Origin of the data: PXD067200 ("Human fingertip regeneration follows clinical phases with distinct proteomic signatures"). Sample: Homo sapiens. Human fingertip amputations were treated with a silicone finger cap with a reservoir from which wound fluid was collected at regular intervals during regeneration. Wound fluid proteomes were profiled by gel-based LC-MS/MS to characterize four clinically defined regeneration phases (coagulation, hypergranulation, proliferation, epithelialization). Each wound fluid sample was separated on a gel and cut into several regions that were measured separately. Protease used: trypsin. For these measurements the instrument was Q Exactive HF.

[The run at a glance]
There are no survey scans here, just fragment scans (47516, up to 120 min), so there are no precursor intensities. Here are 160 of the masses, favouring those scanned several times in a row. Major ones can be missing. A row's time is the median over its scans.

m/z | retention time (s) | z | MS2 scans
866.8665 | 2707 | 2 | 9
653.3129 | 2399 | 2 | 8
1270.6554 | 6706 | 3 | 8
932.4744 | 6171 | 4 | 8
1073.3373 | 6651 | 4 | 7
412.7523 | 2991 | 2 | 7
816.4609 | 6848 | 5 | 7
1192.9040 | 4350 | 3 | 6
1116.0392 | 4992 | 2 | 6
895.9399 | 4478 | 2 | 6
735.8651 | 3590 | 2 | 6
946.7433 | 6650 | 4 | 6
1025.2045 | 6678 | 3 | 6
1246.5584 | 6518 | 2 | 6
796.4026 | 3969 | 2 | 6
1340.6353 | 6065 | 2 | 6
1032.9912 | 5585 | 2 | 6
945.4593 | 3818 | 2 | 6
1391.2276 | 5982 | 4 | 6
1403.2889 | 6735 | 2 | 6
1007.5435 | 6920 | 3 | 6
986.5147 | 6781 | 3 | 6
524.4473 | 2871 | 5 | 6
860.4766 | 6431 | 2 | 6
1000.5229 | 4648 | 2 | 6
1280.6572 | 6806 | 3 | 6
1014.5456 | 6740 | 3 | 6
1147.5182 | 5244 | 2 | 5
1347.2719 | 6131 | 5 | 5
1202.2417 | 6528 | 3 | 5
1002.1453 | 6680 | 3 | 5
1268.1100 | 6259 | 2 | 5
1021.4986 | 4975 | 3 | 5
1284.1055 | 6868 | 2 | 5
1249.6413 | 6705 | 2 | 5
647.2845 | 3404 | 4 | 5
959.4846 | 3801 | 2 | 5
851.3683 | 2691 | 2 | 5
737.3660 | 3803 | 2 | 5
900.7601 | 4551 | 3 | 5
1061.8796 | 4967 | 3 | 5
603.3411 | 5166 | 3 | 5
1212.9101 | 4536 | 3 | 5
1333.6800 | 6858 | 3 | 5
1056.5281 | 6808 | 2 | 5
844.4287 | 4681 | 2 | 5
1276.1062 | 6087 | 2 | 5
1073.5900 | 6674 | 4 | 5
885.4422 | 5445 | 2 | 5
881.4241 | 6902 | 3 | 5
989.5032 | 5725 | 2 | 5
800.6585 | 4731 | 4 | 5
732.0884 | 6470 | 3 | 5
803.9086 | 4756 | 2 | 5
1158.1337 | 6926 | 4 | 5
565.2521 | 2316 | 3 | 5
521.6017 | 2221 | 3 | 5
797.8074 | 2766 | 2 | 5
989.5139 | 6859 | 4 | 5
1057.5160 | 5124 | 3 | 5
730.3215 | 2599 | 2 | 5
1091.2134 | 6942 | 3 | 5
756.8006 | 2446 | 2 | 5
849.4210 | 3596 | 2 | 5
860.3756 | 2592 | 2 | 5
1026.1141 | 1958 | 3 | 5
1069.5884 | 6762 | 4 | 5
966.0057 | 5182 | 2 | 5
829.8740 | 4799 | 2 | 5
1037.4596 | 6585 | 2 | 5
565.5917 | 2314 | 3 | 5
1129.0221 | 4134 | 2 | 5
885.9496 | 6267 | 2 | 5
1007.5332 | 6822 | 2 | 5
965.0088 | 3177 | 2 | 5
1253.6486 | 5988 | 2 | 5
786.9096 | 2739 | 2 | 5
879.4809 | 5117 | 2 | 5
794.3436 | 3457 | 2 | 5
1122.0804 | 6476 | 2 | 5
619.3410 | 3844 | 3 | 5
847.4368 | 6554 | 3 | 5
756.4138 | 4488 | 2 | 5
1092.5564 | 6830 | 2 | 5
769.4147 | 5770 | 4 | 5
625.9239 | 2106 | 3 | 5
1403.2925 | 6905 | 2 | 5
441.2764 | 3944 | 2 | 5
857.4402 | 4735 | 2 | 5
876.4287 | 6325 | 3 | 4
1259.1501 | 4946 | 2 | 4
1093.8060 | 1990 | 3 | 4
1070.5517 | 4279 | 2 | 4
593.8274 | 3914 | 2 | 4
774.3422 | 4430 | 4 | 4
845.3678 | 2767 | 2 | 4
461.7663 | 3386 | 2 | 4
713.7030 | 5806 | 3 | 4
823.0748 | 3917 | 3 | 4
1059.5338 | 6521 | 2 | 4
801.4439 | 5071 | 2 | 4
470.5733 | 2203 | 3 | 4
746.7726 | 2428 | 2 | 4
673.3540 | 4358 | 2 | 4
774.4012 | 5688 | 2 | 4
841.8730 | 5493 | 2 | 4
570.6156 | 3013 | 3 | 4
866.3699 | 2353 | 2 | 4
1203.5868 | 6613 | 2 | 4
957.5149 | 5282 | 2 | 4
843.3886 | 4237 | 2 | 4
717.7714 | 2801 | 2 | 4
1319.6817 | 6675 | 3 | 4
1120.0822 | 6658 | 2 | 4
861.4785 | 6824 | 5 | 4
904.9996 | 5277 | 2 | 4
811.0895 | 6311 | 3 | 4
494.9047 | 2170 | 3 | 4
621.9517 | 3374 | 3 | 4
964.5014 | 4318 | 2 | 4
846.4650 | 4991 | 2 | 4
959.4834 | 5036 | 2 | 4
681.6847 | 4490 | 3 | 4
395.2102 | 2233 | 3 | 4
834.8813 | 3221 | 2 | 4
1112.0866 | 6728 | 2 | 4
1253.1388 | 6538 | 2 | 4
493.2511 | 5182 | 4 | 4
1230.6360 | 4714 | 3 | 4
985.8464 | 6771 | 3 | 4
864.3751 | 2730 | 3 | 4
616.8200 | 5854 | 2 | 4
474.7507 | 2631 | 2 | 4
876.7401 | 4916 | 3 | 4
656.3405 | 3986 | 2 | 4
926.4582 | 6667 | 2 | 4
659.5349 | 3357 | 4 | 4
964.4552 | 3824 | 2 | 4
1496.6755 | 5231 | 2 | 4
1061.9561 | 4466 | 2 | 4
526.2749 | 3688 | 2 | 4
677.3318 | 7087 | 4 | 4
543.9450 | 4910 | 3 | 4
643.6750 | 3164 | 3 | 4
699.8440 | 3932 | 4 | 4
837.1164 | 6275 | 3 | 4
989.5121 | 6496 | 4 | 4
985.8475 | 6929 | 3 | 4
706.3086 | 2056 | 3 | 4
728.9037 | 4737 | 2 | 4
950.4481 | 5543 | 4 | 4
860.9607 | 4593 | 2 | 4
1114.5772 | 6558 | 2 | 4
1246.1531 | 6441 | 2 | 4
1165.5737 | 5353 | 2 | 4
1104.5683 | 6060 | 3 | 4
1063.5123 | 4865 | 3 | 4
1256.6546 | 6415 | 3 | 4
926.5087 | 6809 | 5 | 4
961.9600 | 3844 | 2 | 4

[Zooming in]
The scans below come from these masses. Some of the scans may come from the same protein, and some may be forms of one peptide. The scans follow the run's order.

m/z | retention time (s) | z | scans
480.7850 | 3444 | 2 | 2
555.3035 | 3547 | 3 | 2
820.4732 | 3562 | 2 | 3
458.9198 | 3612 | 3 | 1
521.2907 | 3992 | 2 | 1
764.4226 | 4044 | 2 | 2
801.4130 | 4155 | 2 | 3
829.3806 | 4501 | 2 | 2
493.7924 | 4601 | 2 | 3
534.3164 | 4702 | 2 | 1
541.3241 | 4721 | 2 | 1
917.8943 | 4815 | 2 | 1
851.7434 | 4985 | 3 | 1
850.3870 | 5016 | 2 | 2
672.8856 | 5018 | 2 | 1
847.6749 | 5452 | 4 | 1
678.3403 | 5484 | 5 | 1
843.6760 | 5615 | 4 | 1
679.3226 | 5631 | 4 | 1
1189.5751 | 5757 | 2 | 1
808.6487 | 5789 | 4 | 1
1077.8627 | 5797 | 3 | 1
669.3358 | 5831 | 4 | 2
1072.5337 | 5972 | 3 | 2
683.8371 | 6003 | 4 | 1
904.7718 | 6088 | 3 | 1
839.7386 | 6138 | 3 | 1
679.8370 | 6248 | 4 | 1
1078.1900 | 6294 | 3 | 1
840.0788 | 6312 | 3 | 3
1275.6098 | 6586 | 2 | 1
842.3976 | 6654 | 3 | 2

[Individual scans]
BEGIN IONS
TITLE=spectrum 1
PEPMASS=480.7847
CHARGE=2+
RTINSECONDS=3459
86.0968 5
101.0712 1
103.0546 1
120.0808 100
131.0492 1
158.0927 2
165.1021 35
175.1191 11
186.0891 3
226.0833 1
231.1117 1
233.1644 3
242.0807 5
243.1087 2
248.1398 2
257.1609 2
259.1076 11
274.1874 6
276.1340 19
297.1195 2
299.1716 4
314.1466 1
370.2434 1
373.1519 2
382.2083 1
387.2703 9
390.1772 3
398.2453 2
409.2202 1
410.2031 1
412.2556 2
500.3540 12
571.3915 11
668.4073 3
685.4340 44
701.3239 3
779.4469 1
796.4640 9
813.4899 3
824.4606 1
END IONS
What each peak is:
| m/z | ion |
|---|---|
| 86.0968 | immonium L/I |
| 101.0712 | immonium Q |
| 120.0808 | immonium F |
| 158.0927 | y1-NH3 |
| 175.1191 | y1 |
| 243.1087 | internal-QN |
| 248.1398 | a2 |
| 257.1609 | y2-NH3 |
| 259.1076 | b2-NH3 |
| 274.1874 | y2 |
| 276.1340 | b2 |
| 299.1716 | internal-NAL |
| 314.1466 | internal-QNA |
| 370.2434 | y3-NH3 |
| 373.1519 | b3-NH3 |
| 387.2703 | y3 |
| 390.1772 | b3 |
| 412.2556 | internal-NALL |
| 500.3540 | y4 |
| 571.3915 | y5 |
| 668.4073 | y6-NH3 |
| 685.4340 | y6 |
| 796.4640 | y7-NH3 |
| 813.4899 | y7 |
Match: FQNALLVR (confidence 0.50); or FQNALIVR (confidence 0.50)
These differ only by I and L, which have the same mass.
Source protein: Albumin (ALB, P02768)

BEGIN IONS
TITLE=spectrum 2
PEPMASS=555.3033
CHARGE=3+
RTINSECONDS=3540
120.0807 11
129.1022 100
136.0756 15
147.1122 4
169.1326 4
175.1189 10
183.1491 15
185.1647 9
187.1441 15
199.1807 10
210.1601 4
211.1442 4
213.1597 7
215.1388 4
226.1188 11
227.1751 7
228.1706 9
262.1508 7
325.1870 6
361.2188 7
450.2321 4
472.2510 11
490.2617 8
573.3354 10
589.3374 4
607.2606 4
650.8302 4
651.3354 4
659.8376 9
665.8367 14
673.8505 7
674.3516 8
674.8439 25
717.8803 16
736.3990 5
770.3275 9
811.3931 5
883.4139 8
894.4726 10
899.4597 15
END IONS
What each peak is: nothing assigned
Match: unassigned

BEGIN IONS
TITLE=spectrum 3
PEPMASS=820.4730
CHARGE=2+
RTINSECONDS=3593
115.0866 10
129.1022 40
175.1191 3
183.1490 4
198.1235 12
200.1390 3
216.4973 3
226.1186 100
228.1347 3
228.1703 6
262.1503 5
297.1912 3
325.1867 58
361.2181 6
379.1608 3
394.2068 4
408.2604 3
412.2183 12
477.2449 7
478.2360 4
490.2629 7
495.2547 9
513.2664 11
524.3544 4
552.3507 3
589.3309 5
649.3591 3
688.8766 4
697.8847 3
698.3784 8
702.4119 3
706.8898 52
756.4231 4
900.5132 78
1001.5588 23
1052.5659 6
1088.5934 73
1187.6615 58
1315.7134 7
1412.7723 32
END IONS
What each peak is:
| m/z | ion |
|---|---|
| 175.1191 | y1 |
| 198.1235 | internal-PQ-CO |
| 200.1390 | internal-QV-CO |
| 226.1186 | internal-PQ |
| 228.1347 | internal-QV |
| 228.1703 | b2 |
| 262.1503 | y2 |
| 325.1867 | internal-VPQ |
| 361.2181 | y3 |
| 412.2183 | internal-PQVS |
| 490.2629 | y4 |
| 513.2664 | internal-PQVST |
| 524.3544 | a5 |
| 552.3507 | b5 |
| 589.3309 | y5 |
| 649.3591 | y12-H2O²⁺ |
| 697.8847 | y13-H2O²⁺ |
| 698.3784 | y13-NH3²⁺ |
| 702.4119 | y6 |
| 706.8898 | y13²⁺ |
| 756.4231 | y14²⁺ |
| 900.5132 | y8 |
| 1001.5588 | y9 |
| 1088.5934 | y10 |
| 1187.6615 | y11 |
| 1315.7134 | y12 |
| 1412.7723 | y13 |
Match: KVPQVSTPTLVEVSR (confidence 0.99)
Source protein: Albumin (ALB, P02768)

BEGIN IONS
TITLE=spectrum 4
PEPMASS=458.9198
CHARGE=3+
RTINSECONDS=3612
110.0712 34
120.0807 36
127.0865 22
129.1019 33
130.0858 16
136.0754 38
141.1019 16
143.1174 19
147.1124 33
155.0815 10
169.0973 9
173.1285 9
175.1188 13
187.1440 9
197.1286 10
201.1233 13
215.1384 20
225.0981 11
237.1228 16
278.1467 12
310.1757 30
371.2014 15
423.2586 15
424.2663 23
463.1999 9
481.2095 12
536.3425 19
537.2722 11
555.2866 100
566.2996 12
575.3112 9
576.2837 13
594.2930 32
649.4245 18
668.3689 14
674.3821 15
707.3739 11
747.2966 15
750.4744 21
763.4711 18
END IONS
What each peak is:
| m/z | ion |
|---|---|
| 110.0712 | immonium H |
| 120.0807 | immonium F |
| 129.1019 | y1-H2O |
| 130.0858 | y1-NH3 |
| 147.1124 | y1 |
| 173.1285 | a2 |
| 201.1233 | b2 |
| 225.0981 | internal-SH |
| 278.1467 | y5²⁺ |
| 371.2014 | y3 |
| 481.2095 | internal-SM[+15.9949]FV |
| 537.2722 | y5-H2O |
| 555.2866 | y5 |
| 566.2996 | a5 |
| 576.2837 | b5-H2O |
| 594.2930 | b5 |
| 668.3689 | y6 |
| 707.3739 | b6 |
Match: LSM[+15.9949]FVLLPSHSK (confidence 0.99)
Source protein: Serpin B12 (SERPINB12, Q96P63)

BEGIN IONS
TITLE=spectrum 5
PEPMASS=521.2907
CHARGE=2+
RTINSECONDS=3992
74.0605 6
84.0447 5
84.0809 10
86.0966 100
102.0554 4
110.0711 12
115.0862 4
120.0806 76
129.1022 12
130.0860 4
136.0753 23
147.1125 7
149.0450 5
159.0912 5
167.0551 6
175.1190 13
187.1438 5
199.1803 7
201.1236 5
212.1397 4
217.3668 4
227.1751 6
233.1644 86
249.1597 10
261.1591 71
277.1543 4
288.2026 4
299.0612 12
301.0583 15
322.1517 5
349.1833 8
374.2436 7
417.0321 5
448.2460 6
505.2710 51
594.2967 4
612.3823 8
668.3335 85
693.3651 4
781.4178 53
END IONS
What each peak is: nothing assigned
Match: no confident match

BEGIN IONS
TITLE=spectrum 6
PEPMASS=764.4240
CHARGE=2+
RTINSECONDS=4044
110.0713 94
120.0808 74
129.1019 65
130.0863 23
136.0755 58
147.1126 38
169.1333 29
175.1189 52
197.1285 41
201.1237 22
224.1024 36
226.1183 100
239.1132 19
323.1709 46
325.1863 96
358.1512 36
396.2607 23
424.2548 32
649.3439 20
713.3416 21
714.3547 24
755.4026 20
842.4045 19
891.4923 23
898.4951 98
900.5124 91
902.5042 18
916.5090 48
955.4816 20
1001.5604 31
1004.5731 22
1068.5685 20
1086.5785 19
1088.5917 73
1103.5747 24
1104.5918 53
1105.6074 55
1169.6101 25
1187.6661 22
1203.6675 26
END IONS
What each peak is: nothing assigned
Match: unidentified

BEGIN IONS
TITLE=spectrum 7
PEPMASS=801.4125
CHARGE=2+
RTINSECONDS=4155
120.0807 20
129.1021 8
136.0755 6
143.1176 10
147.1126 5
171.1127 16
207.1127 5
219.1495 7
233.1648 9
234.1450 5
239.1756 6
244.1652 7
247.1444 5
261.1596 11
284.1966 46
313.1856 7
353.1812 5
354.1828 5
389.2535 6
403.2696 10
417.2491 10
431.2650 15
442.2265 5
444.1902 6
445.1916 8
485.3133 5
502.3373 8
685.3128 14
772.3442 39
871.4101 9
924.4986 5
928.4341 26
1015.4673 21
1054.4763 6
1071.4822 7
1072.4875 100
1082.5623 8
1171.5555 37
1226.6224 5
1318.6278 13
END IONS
What each peak is: nothing assigned
Match: unidentified

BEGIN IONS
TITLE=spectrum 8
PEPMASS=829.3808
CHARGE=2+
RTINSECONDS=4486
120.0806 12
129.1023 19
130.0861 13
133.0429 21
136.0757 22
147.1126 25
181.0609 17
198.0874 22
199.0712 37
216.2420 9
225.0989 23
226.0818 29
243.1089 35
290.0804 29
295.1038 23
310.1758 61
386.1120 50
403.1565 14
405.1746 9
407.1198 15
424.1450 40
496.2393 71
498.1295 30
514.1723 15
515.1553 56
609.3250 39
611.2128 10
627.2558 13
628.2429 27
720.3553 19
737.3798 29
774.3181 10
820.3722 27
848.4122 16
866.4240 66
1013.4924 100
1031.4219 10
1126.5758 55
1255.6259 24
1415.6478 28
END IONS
What each peak is:
| m/z | ion |
|---|---|
| 120.0806 | immonium F |
| 129.1023 | y1-H2O |
| 130.0861 | y1-NH3 |
| 133.0429 | immonium C(cam) |
| 136.0757 | immonium Y |
| 147.1126 | y1 |
| 225.0989 | b2-H2O |
| 226.0818 | b2-NH3 |
| 243.1089 | b2 |
| 290.0804 | internal-C[+57.0215]E |
| 310.1758 | y2 |
| 386.1120 | b3-NH3 |
| 405.1746 | internal-FEQ |
| 496.2393 | y4 |
| 514.1723 | b4-H2O |
| 515.1553 | b4-NH3 |
| 609.3250 | y5 |
| 627.2558 | b5-H2O |
| 628.2429 | b5-NH3 |
| 720.3553 | y6-NH3 |
| 737.3798 | y6 |
| 774.3181 | b6-H2O |
| 820.3722 | prec-H2O²⁺ |
| 848.4122 | y7-H2O |
| 866.4240 | y7 |
| 1013.4924 | y8 |
| 1031.4219 | b8-H2O |
| 1126.5758 | y9 |
| 1255.6259 | y10 |
| 1415.6478 | y11 |
Match: QNC[+57.0215]ELFEQLGEYK (confidence 0.99)
Source protein: Albumin (ALB, P02768)

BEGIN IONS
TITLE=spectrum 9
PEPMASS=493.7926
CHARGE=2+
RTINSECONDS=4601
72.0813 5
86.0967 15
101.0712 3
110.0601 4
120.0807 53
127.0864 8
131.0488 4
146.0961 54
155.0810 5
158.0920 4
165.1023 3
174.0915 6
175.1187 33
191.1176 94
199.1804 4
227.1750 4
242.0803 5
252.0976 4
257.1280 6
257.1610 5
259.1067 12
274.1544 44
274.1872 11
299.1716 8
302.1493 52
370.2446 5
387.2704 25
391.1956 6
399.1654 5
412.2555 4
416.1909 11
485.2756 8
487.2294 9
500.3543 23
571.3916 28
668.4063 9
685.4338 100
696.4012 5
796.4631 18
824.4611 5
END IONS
What each peak is:
| m/z | ion |
|---|---|
| 72.0813 | immonium V |
| 86.0967 | immonium L/I |
| 101.0712 | immonium Q |
| 120.0807 | immonium F |
| 146.0961 | a1 |
| 158.0920 | y1-NH3 |
| 174.0915 | b1 |
| 175.1187 | y1 |
| 199.1804 | internal-LL-CO |
| 227.1750 | internal-LL |
| 257.1610 | y2-NH3 |
| 274.1544 | a2 |
| 274.1872 | y2 |
| 299.1716 | internal-NAL |
| 302.1493 | b2 |
| 370.2446 | y3-NH3 |
| 387.2704 | y3 |
| 399.1654 | b3-NH3 |
| 412.2555 | internal-NALL |
| 416.1909 | b3 |
| 485.2756 | prec-NH3²⁺ |
| 487.2294 | b4 |
| 500.3543 | y4 |
| 571.3916 | y5 |
| 668.4063 | y6-NH3 |
| 685.4338 | y6 |
| 796.4631 | y7-NH3 |
Match: [+26.0157]-FQNALLVR (confidence 0.45); or [+26.0157]-FQNALIVR (confidence 0.45)
These differ only by I and L, which have the same mass.
Source protein: Albumin (ALB, P02768)

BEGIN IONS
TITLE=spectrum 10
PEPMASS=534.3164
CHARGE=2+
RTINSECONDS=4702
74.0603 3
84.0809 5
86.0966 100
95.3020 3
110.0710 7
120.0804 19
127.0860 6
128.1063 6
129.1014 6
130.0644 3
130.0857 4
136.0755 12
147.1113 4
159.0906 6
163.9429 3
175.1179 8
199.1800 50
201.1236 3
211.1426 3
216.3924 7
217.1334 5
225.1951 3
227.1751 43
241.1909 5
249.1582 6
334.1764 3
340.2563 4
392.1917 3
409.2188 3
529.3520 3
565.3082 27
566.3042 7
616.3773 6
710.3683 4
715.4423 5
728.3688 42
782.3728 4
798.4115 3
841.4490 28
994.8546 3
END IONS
What each peak is:
| m/z | ion |
|---|---|
| 84.0809 | immonium K-NH3 |
| 86.0966 | immonium L/I |
| 120.0804 | immonium F |
| 136.0755 | immonium Y |
| 175.1179 | y1 |
| 199.1800 | a2 |
| 227.1751 | b2 |
| 340.2563 | b3 |
| 565.3082 | y4 |
| 710.3683 | y5-H2O |
| 728.3688 | y5 |
| 841.4490 | y6 |
Match: LILYKFDR (confidence 0.90)
Source protein: Interleukin-12 receptor subunit beta-2 (IL12RB2, Q99665)

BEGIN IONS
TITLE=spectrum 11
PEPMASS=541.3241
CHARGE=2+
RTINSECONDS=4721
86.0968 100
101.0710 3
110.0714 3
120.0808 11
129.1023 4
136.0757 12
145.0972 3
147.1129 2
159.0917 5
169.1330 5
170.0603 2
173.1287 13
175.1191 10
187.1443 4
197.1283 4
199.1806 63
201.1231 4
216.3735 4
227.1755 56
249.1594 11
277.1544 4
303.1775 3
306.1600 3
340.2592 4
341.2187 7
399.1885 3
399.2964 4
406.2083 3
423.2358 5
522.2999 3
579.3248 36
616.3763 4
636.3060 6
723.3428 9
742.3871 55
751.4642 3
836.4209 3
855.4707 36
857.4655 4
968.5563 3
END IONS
Compared with scan 10, the neutral mass is about 14.02 Da heavier. Shared peaks include scan 10's b2, b3 and y1. Shifted by that mass: that scan's y4 to 579.3248, y5 to 742.3871, y6 to 855.4707.
What each peak is:
| m/z | ion |
|---|---|
| 86.0968 | immonium L/I |
| 120.0808 | immonium F |
| 136.0757 | immonium Y |
| 175.1191 | y1 |
| 199.1806 | a2 |
| 227.1755 | b2 |
| 249.1594 | internal-LY-CO |
| 277.1544 | internal-LY |
| 340.2592 | b3 |
| 579.3248 | y4 |
| 742.3871 | y5 |
| 855.4707 | y6 |
| 968.5563 | y7 |
Match: LILYKFD[+14.0157]R (confidence 0.60); or LILYK[+14.0157]FDR (confidence 0.30)
The peaks do not settle the modification site.
Source protein: Interleukin-12 receptor subunit beta-2 (IL12RB2, Q99665)

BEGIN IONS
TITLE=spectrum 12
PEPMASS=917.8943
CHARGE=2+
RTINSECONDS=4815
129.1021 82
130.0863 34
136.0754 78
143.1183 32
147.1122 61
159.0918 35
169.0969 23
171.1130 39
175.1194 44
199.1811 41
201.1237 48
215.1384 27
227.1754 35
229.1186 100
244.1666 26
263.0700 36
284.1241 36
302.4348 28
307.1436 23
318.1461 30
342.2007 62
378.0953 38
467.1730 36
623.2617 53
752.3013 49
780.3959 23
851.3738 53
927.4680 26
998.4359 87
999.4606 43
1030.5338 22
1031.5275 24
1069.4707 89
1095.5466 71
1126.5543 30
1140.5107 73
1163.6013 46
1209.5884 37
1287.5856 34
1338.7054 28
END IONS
What each peak is:
| m/z | ion |
|---|---|
| 129.1021 | y1-H2O |
| 130.0863 | y1-NH3 |
| 143.1183 | a2 |
| 147.1122 | y1 |
| 171.1130 | b2 |
| 307.1436 | y2 |
| 318.1461 | b3 |
| 378.0953 | internal-M[+15.9949]DD |
| 467.1730 | y3 |
| 623.2617 | y4 |
| 752.3013 | y5 |
| 851.3738 | y6 |
| 998.4359 | y7 |
| 1069.4707 | y8 |
| 1140.5107 | y9 |
| 1287.5856 | y10 |
Match: AVM[+15.9949]DDFAAFVEK[+27.9949]C[+57.0215]C[+57.0215]K (confidence 0.90)
Source protein: Albumin (ALB, P02768)

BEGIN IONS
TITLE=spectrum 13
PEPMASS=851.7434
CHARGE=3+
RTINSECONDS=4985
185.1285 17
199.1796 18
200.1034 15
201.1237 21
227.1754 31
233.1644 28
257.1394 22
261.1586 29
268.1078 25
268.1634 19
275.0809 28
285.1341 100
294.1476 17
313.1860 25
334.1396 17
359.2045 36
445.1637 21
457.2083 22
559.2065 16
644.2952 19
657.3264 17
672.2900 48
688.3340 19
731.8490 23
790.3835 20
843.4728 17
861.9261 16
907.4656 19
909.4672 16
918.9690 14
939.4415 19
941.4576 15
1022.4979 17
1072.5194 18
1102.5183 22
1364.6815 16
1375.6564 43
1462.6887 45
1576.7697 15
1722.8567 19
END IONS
What each peak is:
| m/z | ion |
|---|---|
| 257.1394 | a2 |
| 268.1634 | internal-IPG |
| 285.1341 | b2 |
| 294.1476 | y2 |
| 445.1637 | b3 |
| 457.2083 | y3 |
| 559.2065 | b4 |
| 644.2952 | a5 |
| 657.3264 | y5 |
| 672.2900 | b5 |
| 843.4728 | y7-CH4SO |
| 907.4656 | y7 |
| 909.4672 | y15-CH4SO²⁺ |
| 939.4415 | b8 |
| 941.4576 | y15²⁺ |
| 1102.5183 | b9 |
Match: FHC[+57.0215]NIPGLYYFAYHITVYM[+15.9949]K (confidence 0.99)
Source protein: Adiponectin (ADIPOQ, Q15848)

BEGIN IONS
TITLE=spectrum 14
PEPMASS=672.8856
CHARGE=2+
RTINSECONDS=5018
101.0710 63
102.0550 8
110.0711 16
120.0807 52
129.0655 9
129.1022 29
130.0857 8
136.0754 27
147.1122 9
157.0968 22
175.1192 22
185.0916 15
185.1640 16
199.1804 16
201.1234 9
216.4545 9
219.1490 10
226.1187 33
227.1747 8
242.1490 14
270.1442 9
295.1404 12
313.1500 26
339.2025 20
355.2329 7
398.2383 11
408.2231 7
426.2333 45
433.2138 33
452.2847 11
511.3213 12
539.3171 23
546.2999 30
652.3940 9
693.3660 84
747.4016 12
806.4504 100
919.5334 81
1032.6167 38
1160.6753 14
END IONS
What each peak is:
| m/z | ion |
|---|---|
| 101.0710 | a1 |
| 136.0754 | immonium Y |
| 175.1192 | y1 |
| 201.1234 | internal-LS |
| 226.1187 | b2 |
| 339.2025 | b3 |
| 398.2383 | a4 |
| 408.2231 | b4-H2O |
| 426.2333 | b4 |
| 511.3213 | a5 |
| 539.3171 | b5 |
| 806.4504 | y6 |
| 919.5334 | y7 |
Match: QPLSIYKPDKR (confidence 0.95)
Source protein: DNA ligase 4 (LIG4, P49917)

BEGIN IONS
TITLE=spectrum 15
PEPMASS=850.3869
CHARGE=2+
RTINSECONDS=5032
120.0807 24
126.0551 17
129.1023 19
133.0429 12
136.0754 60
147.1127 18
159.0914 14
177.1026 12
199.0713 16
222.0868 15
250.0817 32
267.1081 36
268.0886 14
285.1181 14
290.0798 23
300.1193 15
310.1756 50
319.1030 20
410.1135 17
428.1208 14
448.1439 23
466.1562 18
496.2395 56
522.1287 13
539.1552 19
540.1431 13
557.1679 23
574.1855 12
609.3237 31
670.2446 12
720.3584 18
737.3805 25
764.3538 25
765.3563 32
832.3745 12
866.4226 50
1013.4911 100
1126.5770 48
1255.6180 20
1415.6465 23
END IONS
What each peak is: nothing assigned
Match: no confident match

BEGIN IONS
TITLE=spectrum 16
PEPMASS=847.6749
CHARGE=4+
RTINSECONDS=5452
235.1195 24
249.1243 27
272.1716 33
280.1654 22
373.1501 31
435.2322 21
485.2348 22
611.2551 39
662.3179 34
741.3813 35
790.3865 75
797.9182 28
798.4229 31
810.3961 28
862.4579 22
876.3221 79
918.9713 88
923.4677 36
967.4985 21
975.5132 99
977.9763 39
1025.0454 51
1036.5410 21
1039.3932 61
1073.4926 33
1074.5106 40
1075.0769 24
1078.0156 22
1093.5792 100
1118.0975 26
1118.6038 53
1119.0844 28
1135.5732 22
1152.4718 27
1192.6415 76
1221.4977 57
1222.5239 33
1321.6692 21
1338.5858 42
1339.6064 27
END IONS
What each peak is:
| m/z | ion |
|---|---|
| 611.2551 | b10-H2O²⁺ |
| 798.4229 | y13²⁺ |
| 862.4579 | y14²⁺ |
| 876.3221 | b7 |
| 967.4985 | y16-NH3²⁺ |
| 1039.3932 | b8 |
| 1074.5106 | b18-NH3²⁺ |
| 1075.0769 | y18²⁺ |
| 1093.5792 | y9-NH3 |
| 1118.6038 | y19²⁺ |
| 1152.4718 | b9 |
| 1221.4977 | b10-H2O |
| 1338.5858 | b11 |
Match: RM[+15.9949]PC[+57.0215]AEDYLSVVLNQLC[+57.0215]VLHEK[+42.0470]TPVSDR (confidence 0.30); or none of these (confidence 0.70)
Source protein: Albumin (ALB, P02768), if the peptide is right

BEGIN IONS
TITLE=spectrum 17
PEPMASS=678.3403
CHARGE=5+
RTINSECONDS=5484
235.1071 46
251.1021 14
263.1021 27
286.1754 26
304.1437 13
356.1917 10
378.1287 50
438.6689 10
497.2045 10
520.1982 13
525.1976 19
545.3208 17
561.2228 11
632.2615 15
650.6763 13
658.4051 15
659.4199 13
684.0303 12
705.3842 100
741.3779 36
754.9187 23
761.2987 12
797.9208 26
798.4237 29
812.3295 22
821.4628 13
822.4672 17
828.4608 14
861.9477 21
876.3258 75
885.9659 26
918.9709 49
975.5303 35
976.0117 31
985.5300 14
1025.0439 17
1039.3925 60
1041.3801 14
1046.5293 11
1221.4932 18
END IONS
What each peak is:
| m/z | ion |
|---|---|
| 286.1754 | internal-SVV |
| 304.1437 | b2 |
| 356.1917 | internal-LNQ |
| 438.6689 | b7²⁺ |
| 520.1982 | b8²⁺ |
| 561.2228 | b4 |
| 632.2615 | b5 |
| 684.0303 | y17³⁺ |
| 761.2987 | b6 |
| 798.4237 | y13²⁺ |
| 812.3295 | b7-CH4SO |
| 876.3258 | b7 |
| 976.0117 | y16²⁺ |
| 1039.3925 | b8 |
| 1221.4932 | b10-H2O |
Match: RM[+15.9949]PC[+57.0215]AEDYLSVVLNQLC[+57.0215]VLHEK[+42.0470]TPVSDR (confidence 0.30); or none of these (confidence 0.70)
Source protein: Albumin (ALB, P02768), if the peptide is right

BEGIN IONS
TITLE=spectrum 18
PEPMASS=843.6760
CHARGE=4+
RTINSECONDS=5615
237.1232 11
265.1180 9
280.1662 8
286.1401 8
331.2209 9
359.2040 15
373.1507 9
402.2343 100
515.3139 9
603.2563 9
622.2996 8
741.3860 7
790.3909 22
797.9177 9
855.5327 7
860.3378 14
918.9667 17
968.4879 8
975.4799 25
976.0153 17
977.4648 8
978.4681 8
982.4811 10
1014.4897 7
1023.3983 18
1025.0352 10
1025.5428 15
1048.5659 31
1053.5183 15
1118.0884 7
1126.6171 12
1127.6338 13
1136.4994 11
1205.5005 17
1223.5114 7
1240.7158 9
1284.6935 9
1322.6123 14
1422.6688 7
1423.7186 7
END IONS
What each peak is:
| m/z | ion |
|---|---|
| 603.2563 | b10-H2O²⁺ |
| 860.3378 | b7 |
| 976.0153 | y16²⁺ |
| 1023.3983 | b8 |
| 1025.5428 | y17²⁺ |
| 1136.4994 | b9 |
| 1205.5005 | b10-H2O |
| 1223.5114 | b10 |
| 1322.6123 | b11 |
Match: RMPC[+57.0215]AEDYLSVVLNQLC[+57.0215]VLHEK[+42.0470]TPVSDR (confidence 0.30); or none of these (confidence 0.70)
Source protein: Albumin (ALB, P02768), if the peptide is right

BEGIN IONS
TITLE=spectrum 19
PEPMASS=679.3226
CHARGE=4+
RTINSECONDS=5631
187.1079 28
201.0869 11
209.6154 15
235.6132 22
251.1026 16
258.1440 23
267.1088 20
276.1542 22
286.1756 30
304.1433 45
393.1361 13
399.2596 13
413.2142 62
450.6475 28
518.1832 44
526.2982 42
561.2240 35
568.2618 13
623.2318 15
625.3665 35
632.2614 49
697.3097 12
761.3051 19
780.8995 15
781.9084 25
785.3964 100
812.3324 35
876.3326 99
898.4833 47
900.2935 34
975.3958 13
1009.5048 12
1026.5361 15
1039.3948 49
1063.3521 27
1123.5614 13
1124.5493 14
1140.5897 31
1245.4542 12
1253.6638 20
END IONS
What each peak is:
| m/z | ion |
|---|---|
| 187.1079 | internal-SV |
| 201.0869 | internal-AE |
| 258.1440 | y2-H2O |
| 267.1088 | internal-HE |
| 276.1542 | y2 |
| 286.1756 | internal-SVV |
| 304.1433 | b2 |
| 399.2596 | internal-LSVV |
| 413.2142 | y3 |
| 450.6475 | b7²⁺ |
| 526.2982 | y4 |
| 561.2240 | b4 |
| 568.2618 | b5-CH4SO |
| 623.2318 | b10-H2O²⁺ |
| 625.3665 | y5 |
| 632.2614 | b5 |
| 697.3097 | b6-CH4SO |
| 761.3051 | b6 |
| 785.3964 | y6 |
| 898.4833 | y7 |
| 900.2935 | b7 |
| 1009.5048 | y8-NH3 |
| 1026.5361 | y8 |
| 1063.3521 | b8 |
| 1123.5614 | y9-NH3 |
| 1140.5897 | y9 |
| 1245.4542 | b10-H2O |
| 1253.6638 | y10 |
Match: RM[+15.9949]PC[+57.0215]AEDYLSVVLNQLC[+57.0215]VLHEK with an aluminium ion in place of three protons (+23.958 Da) (unlocalised) (confidence 0.90)
Source protein: Albumin (ALB, P02768)

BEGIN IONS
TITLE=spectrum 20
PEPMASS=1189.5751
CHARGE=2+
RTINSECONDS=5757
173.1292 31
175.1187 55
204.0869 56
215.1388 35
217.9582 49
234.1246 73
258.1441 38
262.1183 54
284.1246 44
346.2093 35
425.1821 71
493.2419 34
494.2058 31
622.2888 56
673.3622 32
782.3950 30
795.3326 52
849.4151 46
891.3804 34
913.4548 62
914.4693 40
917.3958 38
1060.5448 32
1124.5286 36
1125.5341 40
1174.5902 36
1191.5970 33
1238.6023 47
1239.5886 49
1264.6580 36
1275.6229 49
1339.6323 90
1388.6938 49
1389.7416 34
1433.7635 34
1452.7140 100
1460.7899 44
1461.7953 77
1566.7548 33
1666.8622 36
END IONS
What each peak is:
| m/z | ion |
|---|---|
| 215.1388 | internal-TI |
| 234.1246 | a2 |
| 258.1441 | y2-NH3 |
| 262.1183 | b2 |
| 346.2093 | y3 |
| 425.1821 | b3 |
| 493.2419 | y4 |
| 494.2058 | b4-H2O |
| 622.2888 | y5 |
| 795.3326 | b7-H2O |
| 849.4151 | y7 |
| 1060.5448 | y9-CH4SO |
| 1124.5286 | y9 |
| 1125.5341 | y9 13C |
| 1174.5902 | y10-CH4SO |
| 1238.6023 | y10 |
| 1339.6323 | y11 |
| 1452.7140 | y12 |
| 1666.8622 | y14 |
Match: NFYSAETILTNFQNLEM[+15.9949]AQK (confidence 0.99)
Source protein: Serpin A12 (SERPINA12, Q8IW75)

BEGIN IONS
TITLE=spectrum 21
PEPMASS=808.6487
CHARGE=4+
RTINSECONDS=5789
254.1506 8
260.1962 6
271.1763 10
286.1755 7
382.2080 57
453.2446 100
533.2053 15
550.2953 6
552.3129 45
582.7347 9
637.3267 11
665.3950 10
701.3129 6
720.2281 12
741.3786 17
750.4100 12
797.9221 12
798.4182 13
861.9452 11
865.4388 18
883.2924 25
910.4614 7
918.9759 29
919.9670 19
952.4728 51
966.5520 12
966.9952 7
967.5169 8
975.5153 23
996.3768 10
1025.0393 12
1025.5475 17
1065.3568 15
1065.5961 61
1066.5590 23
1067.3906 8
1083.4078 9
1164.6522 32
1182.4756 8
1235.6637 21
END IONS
What each peak is:
| m/z | ion |
|---|---|
| 286.1755 | internal-SVV |
| 720.2281 | b6 |
| 883.2924 | b7 |
| 952.4728 | b24³⁺ |
| 967.5169 | y16-NH3²⁺ |
| 996.3768 | b8 |
| 1025.5475 | y17²⁺ |
| 1083.4078 | b9 |
| 1182.4756 | b10 |
Match: M[+15.9949]PC[+57.0215]AEDYLSVVLNQLC[+57.0215]VLHEK[+42.0470]TPVSDR (confidence 0.30); or none of these (confidence 0.70)
Source protein: Albumin (ALB, P02768), if the peptide is right

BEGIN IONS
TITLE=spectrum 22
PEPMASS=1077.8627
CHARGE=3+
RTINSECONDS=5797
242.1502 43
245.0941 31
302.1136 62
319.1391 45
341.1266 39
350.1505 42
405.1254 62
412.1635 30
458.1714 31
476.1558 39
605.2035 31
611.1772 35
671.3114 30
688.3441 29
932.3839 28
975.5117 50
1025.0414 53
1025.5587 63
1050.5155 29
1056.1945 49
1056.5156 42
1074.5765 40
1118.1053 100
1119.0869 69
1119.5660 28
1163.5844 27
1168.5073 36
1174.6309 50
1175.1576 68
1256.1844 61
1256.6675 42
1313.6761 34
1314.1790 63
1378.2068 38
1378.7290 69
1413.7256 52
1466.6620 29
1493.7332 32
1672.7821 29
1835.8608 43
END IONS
What each peak is:
| m/z | ion |
|---|---|
| 245.0941 | b2 |
| 341.1266 | b3-CH4SO |
| 405.1254 | b3 |
| 412.1635 | b4-CH4SO |
| 458.1714 | internal-PC[+57.0215]AE |
| 476.1558 | b4 |
| 605.2035 | b5 |
| 932.3839 | b8-CH4SO |
| 1025.5587 | y17²⁺ |
| 1175.1576 | y20²⁺ |
| 1256.6675 | y21²⁺ |
| 1314.1790 | y22²⁺ |
| 1378.7290 | y23²⁺ |
Match: M[+15.9949]PC[+57.0215]AEDYLSVVLNQLC[+57.0215]VLHEK[+42.0470]TPVSDR (confidence 0.25); or none of these (confidence 0.75)
Source protein: Albumin (ALB, P02768), if the peptide is right

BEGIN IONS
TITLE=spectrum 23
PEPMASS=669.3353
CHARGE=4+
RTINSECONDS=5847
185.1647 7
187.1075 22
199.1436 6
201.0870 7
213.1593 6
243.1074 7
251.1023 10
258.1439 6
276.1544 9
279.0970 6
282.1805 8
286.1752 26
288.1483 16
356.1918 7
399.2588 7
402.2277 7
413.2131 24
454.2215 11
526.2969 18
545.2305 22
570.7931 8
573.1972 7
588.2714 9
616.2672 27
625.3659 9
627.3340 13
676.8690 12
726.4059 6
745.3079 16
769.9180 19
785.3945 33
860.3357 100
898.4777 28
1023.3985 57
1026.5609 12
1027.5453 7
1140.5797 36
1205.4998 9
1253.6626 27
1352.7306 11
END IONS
Relative to scan 19, the neutral mass is about 39.95 Da lighter. Shared peaks include scan 19's y2, y3, y4, y5, y6, y7, y9 and y10. Shifted by that mass: that scan's b7 to 860.3357, b8 to 1023.3985.
What each peak is:
| m/z | ion |
|---|---|
| 185.1647 | internal-VL-CO |
| 187.1075 | internal-SV |
| 199.1436 | internal-VV |
| 201.0870 | internal-AE |
| 213.1593 | internal-VL |
| 243.1074 | internal-NQ |
| 251.1023 | internal-DY-CO |
| 258.1439 | y2-H2O |
| 276.1544 | y2 |
| 279.0970 | internal-DY |
| 286.1752 | internal-SVV |
| 288.1483 | b2 |
| 356.1918 | internal-LNQ |
| 399.2588 | internal-LSVV |
| 413.2131 | y3 |
| 526.2969 | y4 |
| 545.2305 | b4 |
| 570.7931 | y9²⁺ |
| 573.1972 | internal-PC[+57.0215]AED |
| 588.2714 | a5 |
| 616.2672 | b5 |
| 625.3659 | y5 |
| 627.3340 | y10²⁺ |
| 676.8690 | y11²⁺ |
| 726.4059 | y12²⁺ |
| 745.3079 | b6 |
| 769.9180 | y13²⁺ |
| 785.3945 | y6 |
| 860.3357 | b7 |
| 898.4777 | y7 |
| 1023.3985 | b8 |
| 1140.5797 | y9 |
| 1205.4998 | b10-H2O |
| 1253.6626 | y10 |
| 1352.7306 | y11 |
Match: RMPC[+57.0215]AEDYLSVVLNQLC[+57.0215]VLHEK (confidence 0.99)
Source protein: Albumin (ALB, P02768)

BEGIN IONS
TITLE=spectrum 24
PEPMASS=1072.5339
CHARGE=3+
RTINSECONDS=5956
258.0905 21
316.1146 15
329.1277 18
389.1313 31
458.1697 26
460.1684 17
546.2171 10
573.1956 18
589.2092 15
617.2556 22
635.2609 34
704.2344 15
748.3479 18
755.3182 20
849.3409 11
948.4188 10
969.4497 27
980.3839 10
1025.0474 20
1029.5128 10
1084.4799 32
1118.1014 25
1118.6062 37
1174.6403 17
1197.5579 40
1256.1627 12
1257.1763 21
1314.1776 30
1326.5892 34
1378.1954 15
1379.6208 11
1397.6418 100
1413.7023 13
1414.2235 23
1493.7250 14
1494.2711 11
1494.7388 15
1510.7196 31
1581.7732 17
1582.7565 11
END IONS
What each peak is:
| m/z | ion |
|---|---|
| 316.1146 | internal-AED |
| 329.1277 | internal-PC[+57.0215]A |
| 389.1313 | b3 |
| 458.1697 | internal-PC[+57.0215]AE |
| 460.1684 | b4 |
| 573.1956 | internal-PC[+57.0215]AED |
| 589.2092 | b5 |
| 704.2344 | b6 |
| 980.3839 | b8 |
| 1118.6062 | y19²⁺ |
| 1314.1776 | y22²⁺ |
| 1414.2235 | y24²⁺ |
| 1494.2711 | y25²⁺ |
Match: MPC[+57.0215]AEDYLSVVLNQLC[+57.0215]VLHEK[+42.0470]TPVSDR (confidence 0.30); or none of these (confidence 0.70)
Source protein: Albumin (ALB, P02768), if the peptide is right

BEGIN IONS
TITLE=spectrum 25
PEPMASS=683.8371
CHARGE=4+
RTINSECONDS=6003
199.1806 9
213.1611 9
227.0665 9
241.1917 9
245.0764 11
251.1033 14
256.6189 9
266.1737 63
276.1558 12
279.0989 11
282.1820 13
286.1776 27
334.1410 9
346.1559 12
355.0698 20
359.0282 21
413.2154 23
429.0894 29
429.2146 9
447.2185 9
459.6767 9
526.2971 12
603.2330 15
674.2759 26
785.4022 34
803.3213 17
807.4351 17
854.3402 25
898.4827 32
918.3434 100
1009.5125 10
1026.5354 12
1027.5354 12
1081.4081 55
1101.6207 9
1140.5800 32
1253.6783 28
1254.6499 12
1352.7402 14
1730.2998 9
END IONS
Compared with scan 19, this peptide measures about 18.06 Da heavier. The peaks in common include scan 19's y2, y3, y4, y6, y7, y8, y9 and y10. Moved by the same mass, divided by the ion's charge: that scan's b7 to 918.3434, b7²⁺ to 459.6767, b8 to 1081.4081.
What each peak is:
| m/z | ion |
|---|---|
| 213.1611 | internal-VL |
| 227.0665 | internal-ED-H2O |
| 245.0764 | internal-ED |
| 251.1033 | internal-DY-CO |
| 276.1558 | y2 |
| 279.0989 | internal-DY |
| 286.1776 | internal-SVV |
| 346.1559 | b2 |
| 413.2154 | y3 |
| 459.6767 | b7²⁺ |
| 526.2971 | y4 |
| 603.2330 | b4 |
| 674.2759 | b5 |
| 785.4022 | y6 |
| 803.3213 | b6 |
| 898.4827 | y7 |
| 918.3434 | b7 |
| 1009.5125 | y8-NH3 |
| 1026.5354 | y8 |
| 1027.5354 | y8 13C |
| 1081.4081 | b8 |
| 1140.5800 | y9 |
| 1253.6783 | y10 |
| 1352.7402 | y11 |
Match: [+42.0106]-RM[+15.9949]PC[+57.0215]AEDYLSVVLNQLC[+57.0215]VLHEK (confidence 0.90)
Source protein: Albumin (ALB, P02768)

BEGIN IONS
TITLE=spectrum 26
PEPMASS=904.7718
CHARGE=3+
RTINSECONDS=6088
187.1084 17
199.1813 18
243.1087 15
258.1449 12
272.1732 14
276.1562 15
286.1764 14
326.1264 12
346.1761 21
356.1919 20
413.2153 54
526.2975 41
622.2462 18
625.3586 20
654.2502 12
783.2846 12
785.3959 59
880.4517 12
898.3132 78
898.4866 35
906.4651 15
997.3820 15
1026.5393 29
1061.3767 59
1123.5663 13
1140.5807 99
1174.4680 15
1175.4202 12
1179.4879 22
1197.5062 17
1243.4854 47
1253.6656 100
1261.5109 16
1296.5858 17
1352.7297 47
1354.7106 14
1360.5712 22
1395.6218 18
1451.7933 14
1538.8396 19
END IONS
What each peak is: nothing assigned
Match: none found

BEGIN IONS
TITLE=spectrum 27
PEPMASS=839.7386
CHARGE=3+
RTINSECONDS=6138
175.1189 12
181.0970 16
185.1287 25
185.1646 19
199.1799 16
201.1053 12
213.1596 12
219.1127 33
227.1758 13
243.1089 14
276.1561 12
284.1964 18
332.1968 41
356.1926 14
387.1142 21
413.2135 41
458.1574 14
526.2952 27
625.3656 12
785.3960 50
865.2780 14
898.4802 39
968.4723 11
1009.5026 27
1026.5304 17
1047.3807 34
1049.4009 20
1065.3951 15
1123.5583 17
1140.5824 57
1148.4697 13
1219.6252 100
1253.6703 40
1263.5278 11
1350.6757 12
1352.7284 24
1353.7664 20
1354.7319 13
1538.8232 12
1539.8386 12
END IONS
What each peak is: nothing assigned
Match: none found

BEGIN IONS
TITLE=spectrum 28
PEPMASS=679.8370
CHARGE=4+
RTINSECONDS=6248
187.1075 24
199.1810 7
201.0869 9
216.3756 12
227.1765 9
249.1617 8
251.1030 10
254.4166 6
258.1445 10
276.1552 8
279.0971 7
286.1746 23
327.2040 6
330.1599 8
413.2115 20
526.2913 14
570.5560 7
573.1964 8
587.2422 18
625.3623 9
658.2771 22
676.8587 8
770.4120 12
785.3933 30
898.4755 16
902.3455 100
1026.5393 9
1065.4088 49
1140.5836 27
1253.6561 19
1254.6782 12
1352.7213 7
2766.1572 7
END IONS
Compared with scan 19, this peptide measures about 2.06 Da heavier. Recurring here: scan 19's y3, y4, y5, y6, y7, y8, y9 and y10. Moved by the same mass: scan 19's b7 to 902.3455, b8 to 1065.4088.
What each peak is:
| m/z | ion |
|---|---|
| 187.1075 | internal-SV |
| 201.0869 | internal-AE |
| 251.1030 | internal-DY-CO |
| 258.1445 | y2-H2O |
| 276.1552 | y2 |
| 279.0971 | internal-DY |
| 286.1746 | internal-SVV |
| 327.2040 | internal-VLN |
| 330.1599 | b2 |
| 413.2115 | y3 |
| 526.2913 | y4 |
| 573.1964 | internal-PC[+57.0215]AED |
| 587.2422 | b4 |
| 625.3623 | y5 |
| 658.2771 | b5 |
| 676.8587 | y11²⁺ |
| 785.3933 | y6 |
| 898.4755 | y7 |
| 902.3455 | b7 |
| 1026.5393 | y8 |
| 1065.4088 | b8 |
| 1140.5836 | y9 |
| 1253.6561 | y10 |
| 1352.7213 | y11 |
Match: [+26.0157]-RM[+15.9949]PC[+57.0215]AEDYLSVVLNQLC[+57.0215]VLHEK (confidence 0.90)
Source protein: Albumin (ALB, P02768)

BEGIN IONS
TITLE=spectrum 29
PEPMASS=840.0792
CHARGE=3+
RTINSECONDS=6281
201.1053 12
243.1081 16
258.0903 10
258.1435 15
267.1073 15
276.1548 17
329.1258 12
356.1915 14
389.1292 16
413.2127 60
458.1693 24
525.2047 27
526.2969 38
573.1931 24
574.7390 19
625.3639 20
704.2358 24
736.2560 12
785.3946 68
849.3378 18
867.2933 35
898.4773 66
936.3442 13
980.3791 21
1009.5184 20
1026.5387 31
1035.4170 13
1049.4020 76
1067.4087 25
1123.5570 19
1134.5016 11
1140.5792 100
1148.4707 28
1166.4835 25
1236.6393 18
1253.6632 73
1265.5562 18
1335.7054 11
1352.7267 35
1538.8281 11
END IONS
Relative to scan 23, the neutral mass is about 156.10 Da lighter. The peaks in common include that scan's y3, y4, y5, y6, y7, y9, y10 and y11. Shifted by that mass: that scan's b4 to 389.1292 (b3 here), b7 to 704.2358 (b6 here), b8 to 867.2933 (b7 here).
What each peak is:
| m/z | ion |
|---|---|
| 201.1053 | a2 |
| 243.1081 | internal-NQ |
| 258.0903 | internal-PC[+57.0215] |
| 258.1435 | y2-H2O |
| 267.1073 | internal-HE |
| 276.1548 | y2 |
| 329.1258 | internal-PC[+57.0215]A |
| 356.1915 | internal-LNQ |
| 389.1292 | b3 |
| 413.2127 | y3 |
| 458.1693 | internal-PC[+57.0215]AE |
| 526.2969 | y4 |
| 573.1931 | internal-PC[+57.0215]AED |
| 625.3639 | y5 |
| 704.2358 | b6 |
| 736.2560 | internal-PC[+57.0215]AEDY |
| 785.3946 | y6 |
| 867.2933 | b7 |
| 898.4773 | y7 |
| 980.3791 | b8 |
| 1009.5184 | y8-NH3 |
| 1026.5387 | y8 |
| 1049.4020 | b9-H2O |
| 1067.4087 | b9 |
| 1123.5570 | y9-NH3 |
| 1140.5792 | y9 |
| 1148.4707 | b10-H2O |
| 1166.4835 | b10 |
| 1236.6393 | y10-NH3 |
| 1253.6632 | y10 |
| 1265.5562 | b11 |
| 1335.7054 | y11-NH3 |
| 1352.7267 | y11 |
| 1538.8281 | y13 |
Match: MPC[+57.0215]AEDYLSVVLNQLC[+57.0215]VLHEK (confidence 0.85); or PMC[+57.0215]AEDYLSVVLNQLC[+57.0215]VLHEK (confidence 0.15)
The peaks leave doubt about the order of one residue pair.
Source protein: Albumin (ALB, P02768)

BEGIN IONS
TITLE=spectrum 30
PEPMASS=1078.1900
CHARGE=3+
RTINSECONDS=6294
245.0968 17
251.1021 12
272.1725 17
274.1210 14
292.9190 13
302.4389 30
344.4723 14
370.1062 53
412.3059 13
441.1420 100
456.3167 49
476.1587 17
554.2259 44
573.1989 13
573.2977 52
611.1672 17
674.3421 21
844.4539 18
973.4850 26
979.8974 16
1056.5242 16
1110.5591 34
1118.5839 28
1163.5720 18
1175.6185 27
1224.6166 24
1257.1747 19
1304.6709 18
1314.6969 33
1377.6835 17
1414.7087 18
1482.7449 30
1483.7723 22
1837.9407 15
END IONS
What each peak is:
| m/z | ion |
|---|---|
| 245.0968 | b2 |
| 476.1587 | b4 |
| 573.2977 | y5 |
| 674.3421 | y6 |
| 1110.5591 | y19-NH3²⁺ |
| 1175.6185 | y20²⁺ |
| 1224.6166 | y10 |
| 1257.1747 | y21²⁺ |
| 1314.6969 | y22²⁺ |
| 1414.7087 | y24²⁺ |
Match: M[+15.9949]PC[+57.0215]AEDYLSVVLNQLC[+57.0215]VLHEK[+43.0058]TPVSDR (confidence 0.30); or none of these (confidence 0.70)
Source protein: Albumin (ALB, P02768), if the peptide is right

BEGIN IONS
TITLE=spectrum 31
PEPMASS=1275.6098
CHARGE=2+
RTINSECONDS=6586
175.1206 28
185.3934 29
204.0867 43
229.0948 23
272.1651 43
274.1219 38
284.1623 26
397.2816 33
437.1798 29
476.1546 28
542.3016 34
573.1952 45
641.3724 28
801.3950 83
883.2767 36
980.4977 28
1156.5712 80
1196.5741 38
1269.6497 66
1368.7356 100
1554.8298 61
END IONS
What each peak is:
| m/z | ion |
|---|---|
| 274.1219 | internal-LC[+57.0215] |
| 476.1546 | b4 |
| 542.3016 | y4 |
| 573.1952 | internal-PC[+57.0215]AED |
| 641.3724 | y5 |
| 801.3950 | y6 |
| 1156.5712 | y9 |
| 1269.6497 | y10 |
| 1368.7356 | y11 |
| 1554.8298 | y13 |
Match: M[+15.9949]PC[+57.0215]AEDYLSVVLNQLC[+57.0215]VLH[+15.9949]EK (confidence 0.35); or none of these (confidence 0.65)
Source protein: Albumin (ALB, P02768), if the peptide is right

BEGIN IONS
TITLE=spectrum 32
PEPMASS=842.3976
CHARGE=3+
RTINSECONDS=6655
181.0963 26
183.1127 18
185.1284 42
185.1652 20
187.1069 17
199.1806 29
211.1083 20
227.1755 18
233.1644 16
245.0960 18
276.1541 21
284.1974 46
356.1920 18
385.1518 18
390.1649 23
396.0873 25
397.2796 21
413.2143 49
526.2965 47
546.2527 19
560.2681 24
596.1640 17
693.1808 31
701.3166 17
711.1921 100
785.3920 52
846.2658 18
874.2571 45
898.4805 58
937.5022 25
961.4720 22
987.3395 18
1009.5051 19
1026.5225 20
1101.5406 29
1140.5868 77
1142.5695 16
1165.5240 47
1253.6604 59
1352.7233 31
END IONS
Against scan 29, the neutral mass is about 6.96 Da heavier. The peaks in common include scan 29's y3, y4, y6, y7, y8, y9, y10 and y11. Shifted by that mass: that scan's b3 to 396.0873, b6 to 711.1921, b7 to 874.2571, b8 to 987.3395.
What each peak is:
| m/z | ion |
|---|---|
| 181.0963 | b2-CH4SO |
| 187.1069 | internal-SV |
| 245.0960 | b2 |
| 276.1541 | y2 |
| 356.1920 | internal-LNQ |
| 396.0873 | b3 |
| 413.2143 | y3 |
| 526.2965 | y4 |
| 596.1640 | b5 |
| 693.1808 | b6-H2O |
| 711.1921 | b6 |
| 785.3920 | y6 |
| 846.2658 | a7 |
| 874.2571 | b7 |
| 898.4805 | y7 |
| 987.3395 | b8 |
| 1009.5051 | y8-NH3 |
| 1026.5225 | y8 |
| 1140.5868 | y9 |
| 1253.6604 | y10 |
| 1352.7233 | y11 |
Match: M[+15.9949]PC[+47.9847]AEDYLSVVLNQLC[+57.0215]VLHEK (confidence 0.90)
Source protein: Albumin (ALB, P02768)

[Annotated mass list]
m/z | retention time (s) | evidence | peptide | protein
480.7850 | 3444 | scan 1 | FQNALLVR (I or L uncertain) | ALB
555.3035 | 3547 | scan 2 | unlabelled | -
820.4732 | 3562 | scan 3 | KVPQVSTPTLVEVSR | ALB
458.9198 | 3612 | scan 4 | LSM[+15.9949]FVLLPSHSK | SERPINB12
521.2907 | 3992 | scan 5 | unlabelled | -
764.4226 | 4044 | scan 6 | unlabelled | -
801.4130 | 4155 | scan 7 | unlabelled | -
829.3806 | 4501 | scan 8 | QNC[+57.0215]ELFEQLGEYK | ALB
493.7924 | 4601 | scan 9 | [+26.0157]-FQNALLVR (I or L uncertain) | ALB
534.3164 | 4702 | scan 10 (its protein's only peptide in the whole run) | LILYKFDR | IL12RB2 (rests on one peptide)
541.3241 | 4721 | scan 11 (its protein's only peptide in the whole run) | LILYKFD[+14.0157]R (site uncertain) | IL12RB2 (rests on one peptide)
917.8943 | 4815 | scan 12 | AVM[+15.9949]DDFAAFVEK[+27.9949]C[+57.0215]C[+57.0215]K | ALB
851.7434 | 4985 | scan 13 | FHC[+57.0215]NIPGLYYFAYHITVYM[+15.9949]K | ADIPOQ
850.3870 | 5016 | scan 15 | unlabelled | -
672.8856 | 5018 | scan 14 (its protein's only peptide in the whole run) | QPLSIYKPDKR | LIG4 (rests on one peptide)
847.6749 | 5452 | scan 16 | RM[+15.9949]PC[+57.0215]AEDYLSVVLNQLC[+57.0215]VLHEK[+42.0470]TPVSDR (only a guess) | ALB, if the peptide is right
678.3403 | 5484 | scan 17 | RM[+15.9949]PC[+57.0215]AEDYLSVVLNQLC[+57.0215]VLHEK[+42.0470]TPVSDR (only a guess) | ALB, if the peptide is right
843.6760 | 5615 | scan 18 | RMPC[+57.0215]AEDYLSVVLNQLC[+57.0215]VLHEK[+42.0470]TPVSDR (only a guess) | ALB, if the peptide is right
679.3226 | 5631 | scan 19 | RM[+15.9949]PC[+57.0215]AEDYLSVVLNQLC[+57.0215]VLHEK with an aluminium ion in place of three protons (+23.958 Da); the site is not settled | ALB
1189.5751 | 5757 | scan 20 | NFYSAETILTNFQNLEM[+15.9949]AQK | SERPINA12
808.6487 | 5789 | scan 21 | M[+15.9949]PC[+57.0215]AEDYLSVVLNQLC[+57.0215]VLHEK[+42.0470]TPVSDR (only a guess) | ALB, if the peptide is right
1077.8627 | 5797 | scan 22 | M[+15.9949]PC[+57.0215]AEDYLSVVLNQLC[+57.0215]VLHEK[+42.0470]TPVSDR (only a guess) | ALB, if the peptide is right
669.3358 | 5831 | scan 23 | RMPC[+57.0215]AEDYLSVVLNQLC[+57.0215]VLHEK | ALB
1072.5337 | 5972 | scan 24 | MPC[+57.0215]AEDYLSVVLNQLC[+57.0215]VLHEK[+42.0470]TPVSDR (only a guess) | ALB, if the peptide is right
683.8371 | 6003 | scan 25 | [+42.0106]-RM[+15.9949]PC[+57.0215]AEDYLSVVLNQLC[+57.0215]VLHEK | ALB
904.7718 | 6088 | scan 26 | unlabelled | -
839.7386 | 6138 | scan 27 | unlabelled | -
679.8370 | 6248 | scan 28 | [+26.0157]-RM[+15.9949]PC[+57.0215]AEDYLSVVLNQLC[+57.0215]VLHEK | ALB
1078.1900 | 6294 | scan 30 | M[+15.9949]PC[+57.0215]AEDYLSVVLNQLC[+57.0215]VLHEK[+43.0058]TPVSDR (only a guess) | ALB, if the peptide is right
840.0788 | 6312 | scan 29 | MPC[+57.0215]AEDYLSVVLNQLC[+57.0215]VLHEK | ALB
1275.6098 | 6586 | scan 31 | M[+15.9949]PC[+57.0215]AEDYLSVVLNQLC[+57.0215]VLH[+15.9949]EK (only a guess) | ALB, if the peptide is right
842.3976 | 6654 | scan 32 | M[+15.9949]PC[+47.9847]AEDYLSVVLNQLC[+57.0215]VLHEK | ALB

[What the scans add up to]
- Scans 1, 3, 8, 9, 12, 19, 23, 25, 28, 29 and 32: 6 peptides of Albumin (ALB, P02768). These scans cover residues 414-434, 438-452, 469-490 and 570-584 of its 609 residues. Scans 16, 17, 18, 21, 22, 24, 30 and 31 may belong here too.